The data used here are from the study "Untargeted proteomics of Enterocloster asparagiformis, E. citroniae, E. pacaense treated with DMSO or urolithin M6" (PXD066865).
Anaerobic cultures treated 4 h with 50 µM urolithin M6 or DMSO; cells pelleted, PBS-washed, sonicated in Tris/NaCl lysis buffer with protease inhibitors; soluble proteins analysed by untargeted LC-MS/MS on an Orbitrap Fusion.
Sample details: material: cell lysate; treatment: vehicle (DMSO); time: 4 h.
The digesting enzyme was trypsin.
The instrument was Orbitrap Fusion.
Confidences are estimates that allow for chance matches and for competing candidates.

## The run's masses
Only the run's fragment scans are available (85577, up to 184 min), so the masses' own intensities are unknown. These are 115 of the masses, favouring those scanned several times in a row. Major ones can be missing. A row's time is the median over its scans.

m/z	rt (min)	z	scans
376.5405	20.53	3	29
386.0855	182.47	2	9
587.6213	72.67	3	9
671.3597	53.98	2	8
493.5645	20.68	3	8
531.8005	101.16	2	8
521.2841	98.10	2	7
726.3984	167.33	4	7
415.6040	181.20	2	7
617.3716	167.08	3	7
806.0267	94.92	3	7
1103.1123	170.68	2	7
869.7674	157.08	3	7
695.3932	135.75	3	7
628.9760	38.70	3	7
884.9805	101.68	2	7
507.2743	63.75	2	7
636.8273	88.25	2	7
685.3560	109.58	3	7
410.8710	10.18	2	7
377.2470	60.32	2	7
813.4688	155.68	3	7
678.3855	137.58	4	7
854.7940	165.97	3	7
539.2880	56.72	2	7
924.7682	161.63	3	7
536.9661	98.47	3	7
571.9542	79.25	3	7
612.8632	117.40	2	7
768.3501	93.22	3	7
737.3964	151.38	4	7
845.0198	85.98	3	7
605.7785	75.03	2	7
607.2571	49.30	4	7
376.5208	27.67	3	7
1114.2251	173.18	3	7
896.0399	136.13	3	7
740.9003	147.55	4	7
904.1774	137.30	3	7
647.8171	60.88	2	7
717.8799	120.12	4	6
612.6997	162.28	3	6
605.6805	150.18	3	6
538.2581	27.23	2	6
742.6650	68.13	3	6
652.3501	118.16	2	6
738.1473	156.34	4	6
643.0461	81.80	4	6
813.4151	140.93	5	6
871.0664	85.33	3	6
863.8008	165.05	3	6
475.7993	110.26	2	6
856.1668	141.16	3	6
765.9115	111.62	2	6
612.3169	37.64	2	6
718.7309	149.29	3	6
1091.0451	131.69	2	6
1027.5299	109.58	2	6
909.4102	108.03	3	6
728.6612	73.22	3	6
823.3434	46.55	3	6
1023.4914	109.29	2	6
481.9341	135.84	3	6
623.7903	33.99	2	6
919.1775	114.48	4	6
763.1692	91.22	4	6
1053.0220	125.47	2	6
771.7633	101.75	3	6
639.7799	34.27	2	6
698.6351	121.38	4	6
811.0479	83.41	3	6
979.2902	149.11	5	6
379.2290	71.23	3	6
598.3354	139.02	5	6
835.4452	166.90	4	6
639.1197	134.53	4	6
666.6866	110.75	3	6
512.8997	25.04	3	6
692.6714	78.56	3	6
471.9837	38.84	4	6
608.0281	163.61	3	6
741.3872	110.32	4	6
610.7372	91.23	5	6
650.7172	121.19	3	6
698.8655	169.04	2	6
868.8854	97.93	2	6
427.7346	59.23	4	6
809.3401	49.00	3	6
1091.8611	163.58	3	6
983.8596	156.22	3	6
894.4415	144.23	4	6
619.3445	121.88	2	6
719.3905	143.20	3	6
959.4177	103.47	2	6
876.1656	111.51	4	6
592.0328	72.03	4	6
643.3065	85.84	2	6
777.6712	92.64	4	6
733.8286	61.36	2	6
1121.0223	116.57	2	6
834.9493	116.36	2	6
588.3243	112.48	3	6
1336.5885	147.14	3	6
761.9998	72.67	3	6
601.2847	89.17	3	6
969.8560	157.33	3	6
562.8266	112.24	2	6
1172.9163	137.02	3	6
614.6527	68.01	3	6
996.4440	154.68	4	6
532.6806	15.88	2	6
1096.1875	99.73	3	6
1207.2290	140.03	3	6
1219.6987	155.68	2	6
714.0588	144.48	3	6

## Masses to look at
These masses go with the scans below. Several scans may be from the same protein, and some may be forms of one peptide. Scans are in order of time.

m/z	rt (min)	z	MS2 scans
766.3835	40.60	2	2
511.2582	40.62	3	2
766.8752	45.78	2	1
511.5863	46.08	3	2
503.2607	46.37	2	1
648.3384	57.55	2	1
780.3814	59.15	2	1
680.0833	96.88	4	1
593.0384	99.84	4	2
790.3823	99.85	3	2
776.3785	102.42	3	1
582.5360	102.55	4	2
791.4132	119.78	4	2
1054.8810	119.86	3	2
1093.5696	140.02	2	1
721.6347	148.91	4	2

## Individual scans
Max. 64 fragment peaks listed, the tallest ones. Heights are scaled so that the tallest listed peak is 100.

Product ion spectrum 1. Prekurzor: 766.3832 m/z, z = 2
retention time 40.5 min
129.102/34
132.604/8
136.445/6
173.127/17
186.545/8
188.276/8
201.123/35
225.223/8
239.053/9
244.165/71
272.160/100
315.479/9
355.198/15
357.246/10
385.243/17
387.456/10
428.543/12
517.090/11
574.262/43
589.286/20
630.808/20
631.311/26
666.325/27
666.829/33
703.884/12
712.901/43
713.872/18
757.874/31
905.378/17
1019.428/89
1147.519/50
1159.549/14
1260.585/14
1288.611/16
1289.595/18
Candidate sequences:
  SLAIKNNSDTDEPK - 99%
Peak identities: y1-H2O (129.102) | a2 (173.127) | b2 (201.123) | y2 (244.165) | b3 (272.160) | y3-H2O (355.198) | a4 (357.246) | b4 (385.243) | y10^2 (574.262) | y5 (589.286) | y11^2 (630.808) | y11^2 iso1 (631.311) | y12^2 (666.325) | y12^2 iso1 (666.829) | y13-H2O^2 (713.872) | precursor-NH3^2 (757.874) | y8 (905.378) | y9 (1019.428) | y10 (1147.519) | b11 (1159.549) | y11 (1260.585) | b12 (1288.611)

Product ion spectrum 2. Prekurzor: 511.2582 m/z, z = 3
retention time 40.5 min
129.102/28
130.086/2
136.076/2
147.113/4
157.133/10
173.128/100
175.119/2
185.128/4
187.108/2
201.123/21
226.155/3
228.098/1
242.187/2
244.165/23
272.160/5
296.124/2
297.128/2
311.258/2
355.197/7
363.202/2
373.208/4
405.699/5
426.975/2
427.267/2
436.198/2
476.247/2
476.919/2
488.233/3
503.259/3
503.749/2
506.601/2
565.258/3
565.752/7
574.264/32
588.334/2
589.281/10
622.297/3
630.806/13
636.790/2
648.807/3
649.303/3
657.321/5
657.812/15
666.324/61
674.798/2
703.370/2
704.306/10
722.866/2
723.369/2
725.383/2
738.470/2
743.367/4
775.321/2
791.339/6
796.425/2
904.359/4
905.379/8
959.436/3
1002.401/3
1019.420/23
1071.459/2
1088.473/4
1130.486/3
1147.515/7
Same neutral mass as scan 1, at another charge and at about the same time. The peaks in common include that scan's y2, y5, y8, y9, y10, y10^2, y11^2 and y12^2.
Candidate sequences:
  SLAIKNNSDTDEPK - 99%
Peak identities: y1-H2O (129.102) | y1-NH3 (130.086) | y1 (147.113) | LA-CO internal (157.133) | a2 (173.128) | LA internal (185.128) | y3^2 (187.108) | b2 (201.123) | y2-H2O (226.155) | IK internal (242.187) | y2 (244.165) | b3 (272.160) | y3-H2O (355.197) | y3 (373.208) | AIKN internal (427.267) | y4 (488.233) | y10-H2O^2 (565.258) | y10-NH3^2 (565.752) | y10^2 (574.264) | y5 (589.281) | y11-NH3^2 (622.297) | y11^2 (630.806) | y12-H2O^2 (657.321) | y12-NH3^2 (657.812) | y12^2 (666.324) | y6 (704.306) | y13^2 (722.866) | y13^2 iso1 (723.369) | y7 (791.339) | y8 (905.379) | y9-NH3 (1002.401) | y9 (1019.420) | y10-NH3 (1130.486) | y10 (1147.515)

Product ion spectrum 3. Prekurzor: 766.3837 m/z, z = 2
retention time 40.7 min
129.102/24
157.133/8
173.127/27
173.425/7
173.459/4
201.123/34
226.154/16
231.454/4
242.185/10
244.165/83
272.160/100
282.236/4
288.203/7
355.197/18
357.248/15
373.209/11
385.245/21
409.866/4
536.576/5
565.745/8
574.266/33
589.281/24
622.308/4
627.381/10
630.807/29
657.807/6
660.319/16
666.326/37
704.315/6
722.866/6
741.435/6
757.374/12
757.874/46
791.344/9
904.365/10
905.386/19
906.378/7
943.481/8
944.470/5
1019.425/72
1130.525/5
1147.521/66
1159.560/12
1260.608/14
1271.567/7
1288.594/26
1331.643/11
Same neutral mass as scan 2, at another charge and at about the same time. Recurring here: scan 2's y7, y8, y9, y10, y10^2, y11^2, y12^2 and y13^2.
Candidate sequences:
  SLAIKNNSDTDEPK - 99%
Peak identities: y1-H2O (129.102) | a2 (173.127) | b2 (201.123) | y2-H2O (226.154) | IK internal (242.185) | y2 (244.165) | b3 (272.160) | y3-H2O (355.197) | a4 (357.248) | y3 (373.209) | b4 (385.245) | y10-NH3^2 (565.745) | y10^2 (574.266) | y5 (589.281) | b6 (627.381) | y11^2 (630.807) | y12-NH3^2 (657.807) | y12^2 (666.326) | y6 (704.315) | y13^2 (722.866) | b7 (741.435) | precursor-H2O^2 (757.374) | precursor-NH3^2 (757.874) | y7 (791.344) | y8 (905.386) | b9 (943.481) | y9 (1019.425) | y10 (1147.521) | b11 (1159.560) | y11 (1260.608) | b12-NH3 (1271.567) | b12 (1288.594) | y12 (1331.643)

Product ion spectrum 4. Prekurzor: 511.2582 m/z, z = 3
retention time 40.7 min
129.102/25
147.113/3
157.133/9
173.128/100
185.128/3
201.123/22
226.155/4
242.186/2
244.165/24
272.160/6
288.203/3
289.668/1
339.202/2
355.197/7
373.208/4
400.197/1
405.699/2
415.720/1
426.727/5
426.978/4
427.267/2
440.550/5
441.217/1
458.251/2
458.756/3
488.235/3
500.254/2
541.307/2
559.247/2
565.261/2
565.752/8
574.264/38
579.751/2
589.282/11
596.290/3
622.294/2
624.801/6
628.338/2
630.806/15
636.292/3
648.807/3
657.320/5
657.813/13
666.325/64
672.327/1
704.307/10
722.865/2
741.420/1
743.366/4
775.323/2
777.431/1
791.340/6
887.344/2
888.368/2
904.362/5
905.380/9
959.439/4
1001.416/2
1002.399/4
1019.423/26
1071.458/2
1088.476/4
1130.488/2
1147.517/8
Same precursor as scan 2 and at about the same time. The peaks in common include scan 2's y7, y8, y9, y10, y10^2, y11^2, y12^2 and y13^2.
Candidate sequences:
  SLAIKNNSDTDEPK - 99%
Peak identities: y1-H2O (129.102) | y1 (147.113) | LA-CO internal (157.133) | a2 (173.128) | LA internal (185.128) | b2 (201.123) | y2-H2O (226.155) | IK internal (242.186) | y2 (244.165) | b3 (272.160) | y3-H2O (355.197) | y3 (373.208) | AIKN internal (427.267) | y4 (488.235) | y10-H2O^2 (565.261) | y10-NH3^2 (565.752) | y10^2 (574.264) | y5 (589.282) | y11-NH3^2 (622.294) | y11^2 (630.806) | b12-NH3^2 (636.292) | y12-H2O^2 (657.320) | y12-NH3^2 (657.813) | y12^2 (666.325) | y6 (704.307) | y13^2 (722.865) | b7 (741.420) | y7 (791.340) | y8 (905.380) | y9-H2O (1001.416) | y9-NH3 (1002.399) | y9 (1019.423) | y10-NH3 (1130.488) | y10 (1147.517)

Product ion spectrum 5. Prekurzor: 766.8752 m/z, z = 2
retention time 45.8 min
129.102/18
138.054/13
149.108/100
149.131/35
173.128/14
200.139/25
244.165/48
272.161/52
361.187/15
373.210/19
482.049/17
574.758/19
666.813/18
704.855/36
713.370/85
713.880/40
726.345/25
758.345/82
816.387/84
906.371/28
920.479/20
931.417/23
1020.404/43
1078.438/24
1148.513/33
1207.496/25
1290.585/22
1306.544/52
Against scan 3, the neutral mass is about 0.98 Da heavier. Shared peaks include that scan's b3, y2 and y3. Shifted by that mass, divided by the ion's charge: that scan's y8 to 906.371, y9 to 1020.404, y10 to 1148.513, y10^2 to 574.758, y12^2 to 666.813.
Candidate sequences:
  SLAIKNN(+0.98)SDTDEPK - 80%
  SLAIKN(+0.98)NSDTDEPK - 5%
These differ only in where the modification sits.
Peak identities, assuming the first: y1-H2O (129.102) | a2 (173.128) | y2 (244.165) | b3 (272.161) | y3 (373.210) | y10^2 (574.758) | y12^2 (666.813) | y8 (906.371) | y9 (1020.404) | y10 (1148.513)

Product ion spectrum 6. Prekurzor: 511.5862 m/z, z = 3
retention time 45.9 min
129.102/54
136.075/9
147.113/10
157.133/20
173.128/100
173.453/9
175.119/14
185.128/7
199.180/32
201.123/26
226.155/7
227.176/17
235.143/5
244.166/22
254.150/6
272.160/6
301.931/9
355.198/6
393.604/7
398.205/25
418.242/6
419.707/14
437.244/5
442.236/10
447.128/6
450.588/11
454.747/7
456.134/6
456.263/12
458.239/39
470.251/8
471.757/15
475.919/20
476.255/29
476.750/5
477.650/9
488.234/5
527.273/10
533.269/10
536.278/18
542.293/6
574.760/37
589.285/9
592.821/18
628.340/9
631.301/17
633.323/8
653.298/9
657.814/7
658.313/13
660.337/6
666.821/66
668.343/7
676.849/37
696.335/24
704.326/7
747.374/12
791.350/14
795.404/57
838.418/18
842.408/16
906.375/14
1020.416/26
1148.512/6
Against scan 3, the neutral mass is about 0.98 Da heavier. Recurring here: that scan's b2, b3, y2, y5 and y7. Moved by the same mass, divided by the ion's charge: that scan's y8 to 906.375, y9 to 1020.416, y10 to 1148.512, y10^2 to 574.760, y11^2 to 631.301.
Candidate sequences:
  SLAIKNN(+0.98)SDTDEPK - 90%
  SLAIKN(+0.98)NSDTDEPK - 5%
These differ only in where the modification sits.
Peak identities, assuming the first: y1-H2O (129.102) | y1 (147.113) | a2 (173.128) | b2 (201.123) | y2-H2O (226.155) | y2 (244.166) | b3-H2O (254.150) | b3 (272.160) | y3-H2O (355.198) | y4 (488.234) | y10^2 (574.760) | y5 (589.285) | y11^2 (631.301) | y12-H2O^2 (657.814) | y12-NH3^2 (658.313) | y12^2 (666.821) | y7 (791.350) | y8 (906.375) | y9 (1020.416) | y10 (1148.512)

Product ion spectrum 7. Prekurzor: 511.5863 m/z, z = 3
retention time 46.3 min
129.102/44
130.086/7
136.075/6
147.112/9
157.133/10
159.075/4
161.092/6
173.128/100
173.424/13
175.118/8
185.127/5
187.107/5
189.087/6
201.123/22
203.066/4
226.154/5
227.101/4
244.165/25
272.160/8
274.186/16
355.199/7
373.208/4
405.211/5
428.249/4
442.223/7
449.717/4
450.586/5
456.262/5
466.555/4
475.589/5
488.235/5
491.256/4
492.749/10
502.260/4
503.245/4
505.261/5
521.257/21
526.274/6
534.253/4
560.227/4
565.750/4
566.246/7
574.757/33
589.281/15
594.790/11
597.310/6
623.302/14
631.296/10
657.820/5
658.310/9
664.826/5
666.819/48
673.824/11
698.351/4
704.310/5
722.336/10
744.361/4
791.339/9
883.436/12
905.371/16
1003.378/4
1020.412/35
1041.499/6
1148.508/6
Same precursor as scan 6 and at about the same time. A modification may sit on another residue here, which would move the fragments between the two sites. Shared peaks include scan 6's y4, y5, y7, y9, y10, y10^2, y11^2 and y12^2.
Candidate sequences:
  SLAIKN(+0.98)NSDTDEPK - 80%
  SLAIKNN(+0.98)SDTDEPK - 20%
These differ only in where the modification sits.
Peak identities, assuming the first: y1-H2O (129.102) | y1-NH3 (130.086) | y1 (147.112) | LA-CO internal (157.133) | a2 (173.128) | LA internal (185.127) | y3^2 (187.107) | b2 (201.123) | SD internal (203.066) | y2-H2O (226.154) | EP internal (227.101) | y2 (244.165) | b3 (272.160) | y3-H2O (355.199) | y3 (373.208) | AIKN(+0.98) internal (428.249) | y4 (488.235) | y10-H2O^2 (565.750) | y10-NH3^2 (566.246) | y10^2 (574.757) | y5 (589.281) | y11^2 (631.296) | y12-H2O^2 (657.820) | y12-NH3^2 (658.310) | y12^2 (666.819) | y6 (704.310) | y7 (791.339) | y8 (905.371) | y9-NH3 (1003.378) | y9 (1020.412) | y10 (1148.508)

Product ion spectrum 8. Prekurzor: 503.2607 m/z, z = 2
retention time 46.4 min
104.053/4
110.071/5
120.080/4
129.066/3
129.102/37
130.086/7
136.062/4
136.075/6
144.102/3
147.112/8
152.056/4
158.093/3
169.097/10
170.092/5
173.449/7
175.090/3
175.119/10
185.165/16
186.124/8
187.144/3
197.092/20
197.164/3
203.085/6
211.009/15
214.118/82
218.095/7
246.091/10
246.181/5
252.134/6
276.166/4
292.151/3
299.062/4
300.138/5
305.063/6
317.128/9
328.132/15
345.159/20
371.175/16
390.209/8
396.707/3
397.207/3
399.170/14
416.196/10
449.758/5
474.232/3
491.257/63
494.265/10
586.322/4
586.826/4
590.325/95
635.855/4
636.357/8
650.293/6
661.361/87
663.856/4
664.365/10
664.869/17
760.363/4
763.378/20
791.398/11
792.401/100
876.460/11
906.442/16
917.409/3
Candidate sequences:
  VNMAVTNTR - 99%
Peak identities: immonium M (104.053) | y1-NH3 (158.093) | MA-CO internal (175.090) | y1 (175.119) | a2 (186.124) | b2-NH3 (197.092) | MA internal (203.085) | b2 (214.118) | NM-CO internal (218.095) | NM internal (246.091) | y2 (276.166) | NMA internal (317.128) | b3-NH3 (328.132) | b3 (345.159) | y3 (390.209) | y7^2 (396.707) | y7^2 iso1 (397.207) | b4-NH3 (399.170) | b4 (416.196) | y4-NH3 (474.232) | y4 (491.257) | y5 (590.325) | y6 (661.361) | y7 (792.401) | y8 (906.442)

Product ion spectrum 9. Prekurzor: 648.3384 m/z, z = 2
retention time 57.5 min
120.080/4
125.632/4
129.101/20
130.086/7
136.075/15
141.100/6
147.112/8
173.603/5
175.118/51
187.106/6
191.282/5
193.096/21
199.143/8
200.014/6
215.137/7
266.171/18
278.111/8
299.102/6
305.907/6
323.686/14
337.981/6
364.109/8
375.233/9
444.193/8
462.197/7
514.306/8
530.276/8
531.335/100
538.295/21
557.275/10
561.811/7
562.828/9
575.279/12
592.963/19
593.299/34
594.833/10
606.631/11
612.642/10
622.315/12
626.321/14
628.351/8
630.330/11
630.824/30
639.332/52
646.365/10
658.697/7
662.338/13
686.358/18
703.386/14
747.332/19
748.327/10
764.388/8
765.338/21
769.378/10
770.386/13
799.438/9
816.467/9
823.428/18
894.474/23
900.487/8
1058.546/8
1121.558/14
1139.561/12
Candidate sequences:
  GYGTTLGN(+0.98)SLRR - 99%
Peak identities: immonium Y (136.075) | y1 (175.118) | a2 (193.096) | TL internal (215.137) | b3 (278.111) | b5-H2O (462.197) | y4-NH3 (514.306) | y4 (531.335) | y10^2 (538.295) | b6-H2O (575.279) | b6 (593.299) | y5-H2O (628.351) | precursor-H2O^2 (639.332) | y5 (646.365) | y6-NH3 (686.358) | y6 (703.386) | b8-H2O (747.332) | b8-NH3 (748.327) | b8 (765.338) | y7-NH3 (799.438) | y7 (816.467) | y8-NH3 (900.487) | y10-NH3 (1058.546) | b11 (1121.558)

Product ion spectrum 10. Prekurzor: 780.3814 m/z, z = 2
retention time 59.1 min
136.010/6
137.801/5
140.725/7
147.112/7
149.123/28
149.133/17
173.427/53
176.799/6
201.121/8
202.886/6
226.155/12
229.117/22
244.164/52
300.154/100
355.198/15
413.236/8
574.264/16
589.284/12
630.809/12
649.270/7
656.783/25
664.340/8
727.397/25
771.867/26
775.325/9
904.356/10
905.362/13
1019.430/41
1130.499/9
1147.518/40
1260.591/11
Compared with scan 3, this peptide measures about 28.00 Da heavier. Recurring here: that scan's y2, y5, y9, y10, y10^2, y11 and y11^2. Shifted by that mass: that scan's b2 to 229.117, b3 to 300.154, b4 to 413.236.
Candidate sequences:
  (+27.99)-SLAIKNNSDTDEPK - 80%
  S(+27.99)LAIKNNSDTDEPK - 10%
These differ only in where the modification sits.
Peak identities, assuming the first: y1 (147.112) | a2 (201.121) | y2-H2O (226.155) | b2 (229.117) | y2 (244.164) | b3 (300.154) | y3-H2O (355.198) | b4 (413.236) | y10^2 (574.264) | y5 (589.284) | y11^2 (630.809) | precursor-NH3^2 (771.867) | y9 (1019.430) | y10-NH3 (1130.499) | y10 (1147.518) | y11 (1260.591)

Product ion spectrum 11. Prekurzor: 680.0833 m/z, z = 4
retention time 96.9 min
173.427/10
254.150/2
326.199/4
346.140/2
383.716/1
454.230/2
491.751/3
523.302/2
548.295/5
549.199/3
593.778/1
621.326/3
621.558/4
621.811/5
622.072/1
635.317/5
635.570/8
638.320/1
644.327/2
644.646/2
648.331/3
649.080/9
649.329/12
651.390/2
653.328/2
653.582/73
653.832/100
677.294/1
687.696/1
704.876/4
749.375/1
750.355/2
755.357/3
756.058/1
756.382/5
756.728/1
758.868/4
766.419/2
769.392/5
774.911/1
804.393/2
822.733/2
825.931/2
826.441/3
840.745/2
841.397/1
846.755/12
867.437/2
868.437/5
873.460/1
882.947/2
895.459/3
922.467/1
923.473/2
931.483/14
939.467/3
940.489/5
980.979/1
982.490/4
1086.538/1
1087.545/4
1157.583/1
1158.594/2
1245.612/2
Candidate sequences:
  (+42.01)-M(+15.99)FDFEKPNIEIAEISEDKRYGK - 98%
Peak identities: y5^2 (326.199) | y6^2 (383.716) | y8^2 (491.751) | y4 (523.302) | y9^2 (548.295) | y16^3 (621.326) | y11^2 (648.331) | y5 (651.390) | y12^2 (704.876) | y19^3 (756.058) | y6 (766.419) | y13^2 (769.392) | y14^2 (825.931) | y15^2 (882.947) | y7 (895.459) | y16-H2O^2 (922.467) | y16^2 (931.483) | y8 (982.490)

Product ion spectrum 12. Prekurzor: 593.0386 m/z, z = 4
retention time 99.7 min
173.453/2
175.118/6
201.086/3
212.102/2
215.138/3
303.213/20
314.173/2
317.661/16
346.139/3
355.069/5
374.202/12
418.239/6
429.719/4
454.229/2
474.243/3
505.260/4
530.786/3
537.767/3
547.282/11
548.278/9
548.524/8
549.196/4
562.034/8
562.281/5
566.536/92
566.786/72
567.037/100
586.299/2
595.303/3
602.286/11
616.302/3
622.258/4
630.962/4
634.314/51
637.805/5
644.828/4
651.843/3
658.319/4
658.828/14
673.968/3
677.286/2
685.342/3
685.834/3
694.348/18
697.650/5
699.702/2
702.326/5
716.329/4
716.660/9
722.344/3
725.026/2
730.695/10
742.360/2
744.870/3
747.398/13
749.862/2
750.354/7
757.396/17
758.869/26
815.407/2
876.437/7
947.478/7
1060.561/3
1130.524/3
Compared with scan 11, this peptide measures about 348.18 Da lighter. Shifted by that mass: that scan's y4 to 175.118 (y1 here), y5 to 303.213 (y2 here), y6 to 418.239 (y3 here), y7 to 547.282 (y4 here), y8 to 634.314 (y5 here).
Candidate sequences:
  (+42.01)-M(+15.99)FDFEKPNIEIAEISEDKR - 99%
Peak identities: y1 (175.118) | y2 (303.213) | EIA internal (314.173) | y5^2 (317.661) | y6^2 (374.202) | y3 (418.239) | y7-H2O^2 (429.719) | PNIE internal (454.229) | y8^2 (474.243) | y13^3 (505.260) | y9^2 (530.786) | y4 (547.282) | y10-H2O^2 (586.299) | y10^2 (595.303) | y5-H2O (616.302) | y5 (634.314) | y11^2 (651.843) | y6 (747.398) | y13^2 (757.396) | y7 (876.437) | y8 (947.478) | y9 (1060.561)

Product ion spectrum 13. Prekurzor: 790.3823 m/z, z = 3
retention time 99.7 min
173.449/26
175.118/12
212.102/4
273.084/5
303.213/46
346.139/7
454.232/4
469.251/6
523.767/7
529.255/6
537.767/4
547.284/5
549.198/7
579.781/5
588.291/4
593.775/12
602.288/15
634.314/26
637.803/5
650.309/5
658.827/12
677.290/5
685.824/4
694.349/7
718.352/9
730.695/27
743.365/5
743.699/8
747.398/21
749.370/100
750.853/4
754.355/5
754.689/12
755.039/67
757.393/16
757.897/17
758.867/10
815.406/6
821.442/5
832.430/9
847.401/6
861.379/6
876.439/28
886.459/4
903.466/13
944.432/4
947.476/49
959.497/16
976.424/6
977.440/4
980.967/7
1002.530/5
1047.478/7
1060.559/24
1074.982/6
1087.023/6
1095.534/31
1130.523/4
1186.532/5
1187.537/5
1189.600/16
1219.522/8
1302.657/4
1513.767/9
Same neutral mass as scan 12, at another charge and at about the same time. Shared peaks include that scan's y2, y4, y5, y6, y7, y8, y9 and y13^2.
Candidate sequences:
  (+42.01)-M(+15.99)FDFEKPNIEIAEISEDKR - 99%
Peak identities: y1 (175.118) | y2 (303.213) | y4 (547.284) | y5 (634.314) | y6 (747.398) | y13^2 (757.393) | y13^2 iso1 (757.897) | y14^2 (821.442) | y7 (876.439) | y8 (947.476) | y16^2 (959.497) | y9 (1060.559) | y10 (1189.600) | y13 (1513.767)

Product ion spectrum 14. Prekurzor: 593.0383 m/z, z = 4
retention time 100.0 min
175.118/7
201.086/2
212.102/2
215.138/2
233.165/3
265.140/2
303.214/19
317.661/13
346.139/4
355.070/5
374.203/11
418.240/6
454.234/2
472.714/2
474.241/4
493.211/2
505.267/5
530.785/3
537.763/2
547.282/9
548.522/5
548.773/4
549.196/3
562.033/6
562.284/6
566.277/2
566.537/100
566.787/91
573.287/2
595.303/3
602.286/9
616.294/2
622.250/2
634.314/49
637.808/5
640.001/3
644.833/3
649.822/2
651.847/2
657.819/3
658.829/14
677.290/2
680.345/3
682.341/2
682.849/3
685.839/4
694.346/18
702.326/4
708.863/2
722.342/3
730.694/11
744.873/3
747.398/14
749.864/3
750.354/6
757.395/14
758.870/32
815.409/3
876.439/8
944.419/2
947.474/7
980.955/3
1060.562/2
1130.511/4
Same neutral mass as scan 13, in a different charge state and at about the same time. Shared peaks include scan 13's y2, y4, y5, y6, y7, y8, y9 and y13^2.
Candidate sequences:
  (+42.01)-M(+15.99)FDFEKPNIEIAEISEDKR - 99%
Peak identities: y1 (175.118) | y4-H2O^2 (265.140) | y2 (303.214) | y5^2 (317.661) | y6^2 (374.203) | y3 (418.240) | y8^2 (474.241) | y13^3 (505.267) | y9^2 (530.785) | y4 (547.282) | y10^2 (595.303) | y5 (634.314) | y16^3 (640.001) | y11^2 (651.847) | y12^2 (708.863) | y6 (747.398) | y13^2 (757.395) | y7 (876.439) | y8 (947.474) | y9 (1060.562)

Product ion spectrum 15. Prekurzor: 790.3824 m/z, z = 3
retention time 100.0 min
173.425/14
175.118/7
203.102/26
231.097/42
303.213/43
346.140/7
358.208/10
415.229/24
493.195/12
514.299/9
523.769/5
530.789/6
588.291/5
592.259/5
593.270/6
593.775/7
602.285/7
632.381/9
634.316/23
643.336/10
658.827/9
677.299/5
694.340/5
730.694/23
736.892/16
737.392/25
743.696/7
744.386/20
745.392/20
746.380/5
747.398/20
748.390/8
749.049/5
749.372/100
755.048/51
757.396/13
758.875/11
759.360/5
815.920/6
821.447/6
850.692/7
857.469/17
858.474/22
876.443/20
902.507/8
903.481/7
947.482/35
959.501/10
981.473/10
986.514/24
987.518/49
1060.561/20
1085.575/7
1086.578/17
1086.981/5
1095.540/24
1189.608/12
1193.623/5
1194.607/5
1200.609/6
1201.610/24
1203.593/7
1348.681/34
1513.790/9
The same neutral mass as scan 12, at another charge and at about the same time. Shared peaks include that scan's y2, y5, y6, y7, y8, y9, y9^2 and y13^2.
Candidate sequences:
  (+42.01)-M(+15.99)FDFEKPNIEIAEISEDKR - 99%
Peak identities: y1 (175.118) | y2 (303.213) | y9^2 (530.789) | y5 (634.316) | y11-NH3^2 (643.336) | y6 (747.398) | y13-H2O^2 (748.390) | y13^2 (757.396) | y14^2 (821.447) | y7 (876.443) | y8 (947.482) | y16^2 (959.501) | y9 (1060.561) | y10 (1189.608) | y13 (1513.790)
Probably co-isolated: TEFDVELTEVGPNK/2 at m/z 789.39, with b2 (231.097) | y3 (358.208) | y4 (415.229) | b4 (493.195) | y5 (514.299) | b5 (592.259) | y7 (744.386) | y8 (857.469) | y9 (986.514) | y11 (1200.609)

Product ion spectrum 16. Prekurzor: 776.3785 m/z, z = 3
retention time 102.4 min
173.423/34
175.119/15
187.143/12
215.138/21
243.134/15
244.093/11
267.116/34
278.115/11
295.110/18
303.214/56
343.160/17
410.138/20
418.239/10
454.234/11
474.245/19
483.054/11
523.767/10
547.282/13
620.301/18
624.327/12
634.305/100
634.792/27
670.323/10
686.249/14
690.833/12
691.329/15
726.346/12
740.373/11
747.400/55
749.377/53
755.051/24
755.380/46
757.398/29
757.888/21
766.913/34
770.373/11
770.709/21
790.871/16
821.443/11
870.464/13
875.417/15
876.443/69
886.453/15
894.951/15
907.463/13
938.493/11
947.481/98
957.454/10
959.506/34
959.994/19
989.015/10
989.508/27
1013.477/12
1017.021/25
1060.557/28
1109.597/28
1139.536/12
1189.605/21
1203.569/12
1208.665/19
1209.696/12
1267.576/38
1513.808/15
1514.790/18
Compared with scan 14, the neutral mass is about 42.01 Da lighter. Recurring here: scan 14's y4, y5, y6, y7, y8, y8^2, y9 and y13^2.
Candidate sequences:
  M(+15.99)FDFEKPNIEIAEISEDKR - 99%
Peak identities: y1 (175.119) | IE-CO internal (215.138) | IE internal (243.134) | a2 (267.116) | b2 (295.110) | y2 (303.214) | b3 (410.138) | y3 (418.239) | y8^2 (474.245) | y4 (547.282) | y5 (634.305) | b5 (686.249) | b11^2 (690.833) | b11^2 iso1 (691.329) | b12^2 (726.346) | y6 (747.400) | precursor-CH4SO^3 (755.051) | precursor-CH4SO^3 iso1 (755.380) | y13^2 (757.398) | precursor-H2O^3 (770.373) | precursor-NH3^3 (770.709) | b13^2 (790.871) | y14^2 (821.443) | y7 (876.443) | y8 (947.481) | y16^2 (959.506) | y17^2 (1017.021) | y9 (1060.557) | y10 (1189.605) | b10-CH4SO (1203.569) | b10 (1267.576) | y13 (1513.808)

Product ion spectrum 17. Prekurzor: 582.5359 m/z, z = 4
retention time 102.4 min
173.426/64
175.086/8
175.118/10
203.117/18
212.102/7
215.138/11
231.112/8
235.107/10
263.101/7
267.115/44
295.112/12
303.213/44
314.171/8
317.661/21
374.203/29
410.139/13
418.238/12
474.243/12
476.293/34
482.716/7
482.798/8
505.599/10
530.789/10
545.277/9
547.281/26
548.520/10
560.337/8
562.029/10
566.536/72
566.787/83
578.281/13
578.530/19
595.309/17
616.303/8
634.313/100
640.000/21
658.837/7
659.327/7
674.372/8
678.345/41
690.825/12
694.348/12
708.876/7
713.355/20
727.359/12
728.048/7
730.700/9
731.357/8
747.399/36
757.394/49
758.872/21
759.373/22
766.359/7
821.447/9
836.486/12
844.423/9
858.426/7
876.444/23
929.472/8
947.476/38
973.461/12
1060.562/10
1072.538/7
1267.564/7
The same neutral mass as scan 16, at another charge and at about the same time. Shared peaks include scan 16's y5, y6, y7, y8, y8^2, y9, y13^2 and y14^2.
Candidate sequences:
  M(+15.99)FDFEKPNIEIAEISEDKR - 99%
Peak identities: y1 (175.118) | PN internal (212.102) | b2-CH4SO (231.112) | FD-CO internal (235.107) | FD internal (263.101) | a2 (267.115) | b2 (295.112) | y2 (303.213) | EIA internal (314.171) | y5^2 (317.661) | y6^2 (374.203) | b3 (410.139) | y3 (418.238) | y8^2 (474.243) | y9^2 (530.789) | y4 (547.281) | precursor-CH4SO^4 (566.536) | precursor-CH4SO^4 iso1 (566.787) | precursor-NH3^4 (578.281) | precursor-NH3^4 iso1 (578.530) | y10^2 (595.309) | y5-H2O (616.303) | y5 (634.313) | y16^3 (640.000) | y17^3 (678.345) | b11^2 (690.825) | y12^2 (708.876) | y18^3 (727.359) | y6 (747.399) | y13^2 (757.394) | y14^2 (821.447) | y7-H2O (858.426) | y7 (876.444) | y8-H2O (929.472) | y8 (947.476) | y9 (1060.562) | b10 (1267.564)

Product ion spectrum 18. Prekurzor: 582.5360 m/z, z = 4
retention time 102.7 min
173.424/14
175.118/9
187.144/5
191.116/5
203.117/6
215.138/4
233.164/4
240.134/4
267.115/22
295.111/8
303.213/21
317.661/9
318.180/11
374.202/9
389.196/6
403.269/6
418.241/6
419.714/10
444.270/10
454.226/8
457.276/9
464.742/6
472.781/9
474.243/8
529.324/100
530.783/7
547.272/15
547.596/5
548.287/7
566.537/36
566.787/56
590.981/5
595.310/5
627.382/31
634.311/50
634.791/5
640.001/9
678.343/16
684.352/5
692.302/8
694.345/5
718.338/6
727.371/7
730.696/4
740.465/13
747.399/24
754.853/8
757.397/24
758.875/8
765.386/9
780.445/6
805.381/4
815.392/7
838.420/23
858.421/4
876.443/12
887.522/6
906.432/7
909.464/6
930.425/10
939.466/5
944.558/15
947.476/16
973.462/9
The same precursor as scan 17 and at about the same time. Shared peaks include that scan's y8, y8^2, y9^2, y10^2, y13^2, y16^3, y17^3 and y18^3.
Candidate sequences:
  M(+15.99)FDFEKPNIEIAEISEDKR - 99%
Peak identities: y1 (175.118) | a2 (267.115) | b2 (295.111) | y2 (303.213) | y5^2 (317.661) | y6^2 (374.202) | y3 (418.241) | PNIE internal (454.226) | y8^2 (474.243) | y9^2 (530.783) | precursor-CH4SO^4 (566.537) | precursor-CH4SO^4 iso1 (566.787) | y15^3 (590.981) | y10^2 (595.310) | y5 (634.311) | y16^3 (640.001) | y17^3 (678.343) | b18^3 (718.338) | y18^3 (727.371) | y6 (747.399) | y13^2 (757.397) | y7-H2O (858.421) | y7 (876.443) | y8 (947.476)

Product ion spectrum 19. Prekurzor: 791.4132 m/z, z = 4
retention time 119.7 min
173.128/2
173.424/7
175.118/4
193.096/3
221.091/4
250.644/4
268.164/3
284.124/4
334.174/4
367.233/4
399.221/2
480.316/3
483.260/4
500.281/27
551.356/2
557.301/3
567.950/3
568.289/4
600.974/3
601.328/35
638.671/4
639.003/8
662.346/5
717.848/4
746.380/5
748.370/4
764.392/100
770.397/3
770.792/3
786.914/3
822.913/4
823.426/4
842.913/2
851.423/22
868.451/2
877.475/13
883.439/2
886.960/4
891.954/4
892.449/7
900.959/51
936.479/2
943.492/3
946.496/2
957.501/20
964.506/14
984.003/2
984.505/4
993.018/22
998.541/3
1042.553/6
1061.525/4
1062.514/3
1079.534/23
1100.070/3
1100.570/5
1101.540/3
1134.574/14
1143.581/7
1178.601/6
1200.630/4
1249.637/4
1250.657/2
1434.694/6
Candidate sequences:
  GYISADKNKNDDLPIGVIAVDSIYTPVER - 99%
Peak identities: y1 (175.118) | a2 (193.096) | b2 (221.091) | y4^2 (250.644) | PIG internal (268.164) | b3 (334.174) | PIGV internal (367.233) | IAVD internal (399.221) | PIGVI internal (480.316) | y4 (500.281) | PIGVIA internal (551.356) | b16^3 (567.950) | b16^3 iso1 (568.289) | b17^3 (600.974) | y5 (601.328) | b18^3 (638.671) | b18^3 iso1 (639.003) | b19^3 (662.346) | b13^2 (717.848) | y6-H2O (746.380) | y6 (764.392) | precursor-H2O^4 (786.914) | b15^2 (822.913) | b16-NH3^2 (842.913) | b16^2 (851.423) | y7 (877.475) | b17-H2O^2 (891.954) | b17-NH3^2 (892.449) | b17^2 (900.959) | y8-H2O (946.496) | b18^2 (957.501) | y8 (964.506) | b19-NH3^2 (984.505) | b19^2 (993.018) | b20^2 (1042.553) | y9-H2O (1061.525) | y9-NH3 (1062.514) | y9 (1079.534) | b21^2 (1100.070) | b21^2 iso1 (1100.570) | b22-H2O^2 (1134.574) | b22^2 (1143.581) | y10 (1178.601) | y11 (1249.637) | b13 (1434.694)

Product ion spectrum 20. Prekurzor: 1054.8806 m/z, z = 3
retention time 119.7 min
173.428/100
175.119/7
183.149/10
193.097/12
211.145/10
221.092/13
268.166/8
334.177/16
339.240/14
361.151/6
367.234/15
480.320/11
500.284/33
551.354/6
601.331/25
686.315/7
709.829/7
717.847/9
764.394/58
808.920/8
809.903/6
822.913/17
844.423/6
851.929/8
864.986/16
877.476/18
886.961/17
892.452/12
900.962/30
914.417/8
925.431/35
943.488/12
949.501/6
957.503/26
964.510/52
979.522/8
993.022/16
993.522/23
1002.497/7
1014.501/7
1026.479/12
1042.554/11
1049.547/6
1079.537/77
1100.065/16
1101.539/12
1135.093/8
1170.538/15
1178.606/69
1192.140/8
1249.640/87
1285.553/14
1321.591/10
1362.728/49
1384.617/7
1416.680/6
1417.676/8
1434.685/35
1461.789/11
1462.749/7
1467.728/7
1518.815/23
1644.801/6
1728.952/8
The same neutral mass as scan 19, at another charge and at about the same time. Shared peaks include that scan's y4, y5, y6, y7, y8, y9, y10 and y11.
Candidate sequences:
  GYISADKNKNDDLPIGVIAVDSIYTPVER - 99%
Peak identities: y1 (175.119) | LP-CO internal (183.149) | a2 (193.097) | LP internal (211.145) | b2 (221.092) | PIG internal (268.166) | b3 (334.177) | PIGV internal (367.234) | PIGVI internal (480.320) | y4 (500.284) | PIGVIA internal (551.354) | y5 (601.331) | b13^2 (717.847) | y6 (764.394) | b15^2 (822.913) | y16^2 (864.986) | y7 (877.476) | b17-NH3^2 (892.452) | b17^2 (900.962) | b18^2 (957.503) | y8 (964.510) | b19^2 (993.022) | b19^2 iso1 (993.522) | b20^2 (1042.554) | y9 (1079.537) | b21^2 (1100.065) | y10 (1178.606) | y11 (1249.640) | b12 (1321.591) | y12 (1362.728) | b13-H2O (1416.680) | b13-H2O iso1 (1417.676) | b13 (1434.685) | y13 (1461.789) | y14 (1518.815) | y16 (1728.952)

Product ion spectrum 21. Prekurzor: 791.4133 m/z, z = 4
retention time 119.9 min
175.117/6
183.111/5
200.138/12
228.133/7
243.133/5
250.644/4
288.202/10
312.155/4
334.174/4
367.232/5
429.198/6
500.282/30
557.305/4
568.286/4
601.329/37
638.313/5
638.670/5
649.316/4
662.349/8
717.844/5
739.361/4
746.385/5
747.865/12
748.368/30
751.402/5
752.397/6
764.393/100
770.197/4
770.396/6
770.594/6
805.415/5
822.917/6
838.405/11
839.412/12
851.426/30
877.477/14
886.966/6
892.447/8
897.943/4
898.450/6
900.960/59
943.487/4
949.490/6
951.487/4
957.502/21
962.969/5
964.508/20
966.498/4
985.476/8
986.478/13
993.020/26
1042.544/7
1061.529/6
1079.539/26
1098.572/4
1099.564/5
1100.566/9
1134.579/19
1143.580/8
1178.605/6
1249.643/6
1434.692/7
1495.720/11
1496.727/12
The same precursor as scan 19 and at about the same time. The peaks in common include that scan's y4^2, y5, y6, y7, y8, y9, y10 and y11.
Candidate sequences:
  GYISADKNKNDDLPIGVIAVDSIYTPVER - 99%
Peak identities: y1 (175.117) | y4^2 (250.644) | b3 (334.174) | PIGV internal (367.232) | y4 (500.282) | y5 (601.329) | b18^3 (638.670) | b19^3 (662.349) | b13^2 (717.844) | y6-H2O (746.385) | y14-NH3^2 (751.402) | y6 (764.393) | b15^2 (822.917) | b16^2 (851.426) | y7 (877.477) | b17-NH3^2 (892.447) | b17^2 (900.960) | b18^2 (957.502) | y8 (964.508) | b19^2 (993.020) | b20^2 (1042.544) | y9-H2O (1061.529) | y9 (1079.539) | b22-H2O^2 (1134.579) | b22^2 (1143.580) | y10 (1178.605) | y11 (1249.643) | b13 (1434.692)

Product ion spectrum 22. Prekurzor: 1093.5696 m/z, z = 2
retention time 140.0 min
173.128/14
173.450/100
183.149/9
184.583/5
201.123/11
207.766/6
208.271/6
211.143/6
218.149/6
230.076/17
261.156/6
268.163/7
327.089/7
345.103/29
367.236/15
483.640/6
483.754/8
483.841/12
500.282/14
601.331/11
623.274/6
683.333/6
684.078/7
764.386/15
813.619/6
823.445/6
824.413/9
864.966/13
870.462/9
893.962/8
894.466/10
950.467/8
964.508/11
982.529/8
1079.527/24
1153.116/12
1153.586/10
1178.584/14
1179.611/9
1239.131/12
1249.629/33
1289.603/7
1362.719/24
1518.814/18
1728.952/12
Relative to scan 20, this peptide measures about 976.50 Da lighter. The peaks in common include scan 20's y8, y9, y10, y11, y12, y14, y16 and y16^2. Shifted by that mass: that scan's b12 to 345.103 (b3 here).
Candidate sequences:
  NDDLPIGVIAVDSIYTPVER - 99%
Peak identities: SI-CO internal (173.128) | LP-CO internal (183.149) | SI internal (201.123) | LP internal (211.143) | b2 (230.076) | PIG internal (268.163) | b3-H2O (327.089) | b3 (345.103) | PIGV internal (367.236) | y4 (500.282) | y5 (601.331) | y6 (764.386) | b8 (824.413) | y16^2 (864.966) | y8 (964.508) | y9 (1079.527) | y10 (1178.584) | y11 (1249.629) | y12 (1362.719) | y14 (1518.814) | y16 (1728.952)

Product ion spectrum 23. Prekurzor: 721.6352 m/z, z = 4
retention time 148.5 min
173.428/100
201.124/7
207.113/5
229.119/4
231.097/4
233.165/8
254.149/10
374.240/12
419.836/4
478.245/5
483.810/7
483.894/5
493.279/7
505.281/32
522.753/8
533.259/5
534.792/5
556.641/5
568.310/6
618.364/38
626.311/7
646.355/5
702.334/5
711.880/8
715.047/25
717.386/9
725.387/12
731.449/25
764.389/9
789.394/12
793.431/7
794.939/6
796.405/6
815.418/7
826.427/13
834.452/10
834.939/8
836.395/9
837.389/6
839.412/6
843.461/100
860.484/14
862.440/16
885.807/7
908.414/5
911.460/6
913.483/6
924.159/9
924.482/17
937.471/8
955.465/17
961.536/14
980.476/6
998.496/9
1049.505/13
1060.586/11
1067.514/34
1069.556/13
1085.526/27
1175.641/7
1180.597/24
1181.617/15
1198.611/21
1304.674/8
Candidate sequences:
  IDGVLHEFSSIPGVKEDVTEIIMNIK - 99%
Peak identities: a2 (201.124) | b2 (229.119) | TE internal (231.097) | PGV internal (254.149) | y3 (374.240) | y4 (505.281) | y5 (618.364) | PGVKED internal (626.311) | precursor-NH3^4 (717.386) | y6 (731.449) | b7 (764.389) | y14^2 (794.939) | y15-H2O^2 (834.452) | y15-NH3^2 (834.939) | y15^2 (843.461) | y7 (860.484) | y24^3 (885.807) | b8 (911.460) | y25^3 (924.159) | y8 (961.536) | b9-H2O (980.476) | b9 (998.496) | b10-H2O (1067.514) | b10 (1085.526) | y10 (1175.641) | b11-H2O (1180.597) | b22-NH3^2 (1181.617) | b11 (1198.611) | y11 (1304.674)

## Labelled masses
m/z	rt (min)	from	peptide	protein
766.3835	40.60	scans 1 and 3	SLAIKNNSDTDEPK	rpoA
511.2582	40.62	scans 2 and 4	SLAIKNNSDTDEPK	rpoA
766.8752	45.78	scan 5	SLAIKNN(+0.98)SDTDEPK (site uncertain)	rpoA
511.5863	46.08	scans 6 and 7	SLAIKNN(+0.98)SDTDEPK (site uncertain)	rpoA
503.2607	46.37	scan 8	VNMAVTNTR	rpoA
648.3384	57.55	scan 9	GYGTTLGN(+0.98)SLRR	rpoA
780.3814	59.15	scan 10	(+27.99)-SLAIKNNSDTDEPK (site uncertain)	rpoA
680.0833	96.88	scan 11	(+42.01)-M(+15.99)FDFEKPNIEIAEISEDKRYGK	rpoA
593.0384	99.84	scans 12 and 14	(+42.01)-M(+15.99)FDFEKPNIEIAEISEDKR	rpoA
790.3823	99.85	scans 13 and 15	(+42.01)-M(+15.99)FDFEKPNIEIAEISEDKR	rpoA
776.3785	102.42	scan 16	M(+15.99)FDFEKPNIEIAEISEDKR	rpoA
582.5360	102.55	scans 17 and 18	M(+15.99)FDFEKPNIEIAEISEDKR	rpoA
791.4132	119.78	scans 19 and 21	GYISADKNKNDDLPIGVIAVDSIYTPVER	rpoA
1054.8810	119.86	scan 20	GYISADKNKNDDLPIGVIAVDSIYTPVER	rpoA
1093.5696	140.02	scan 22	NDDLPIGVIAVDSIYTPVER	rpoA
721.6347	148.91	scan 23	IDGVLHEFSSIPGVKEDVTEIIMNIK	rpoA

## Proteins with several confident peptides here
- Scans 1, 2, 3, 4, 5, 6, 7, 8, 9, 10, 11, 12, 13, 14, 15, 16, 17, 18, 19, 20, 21, 22 and 23: 8 peptides of DNA-directed RNA polymerase subunit alpha (rpoA, A0A3E2V8E9, Enterocloster citroniae). These scans cover residues 1-22, 31-42, 58-97 and 151-188 of its 320 residues.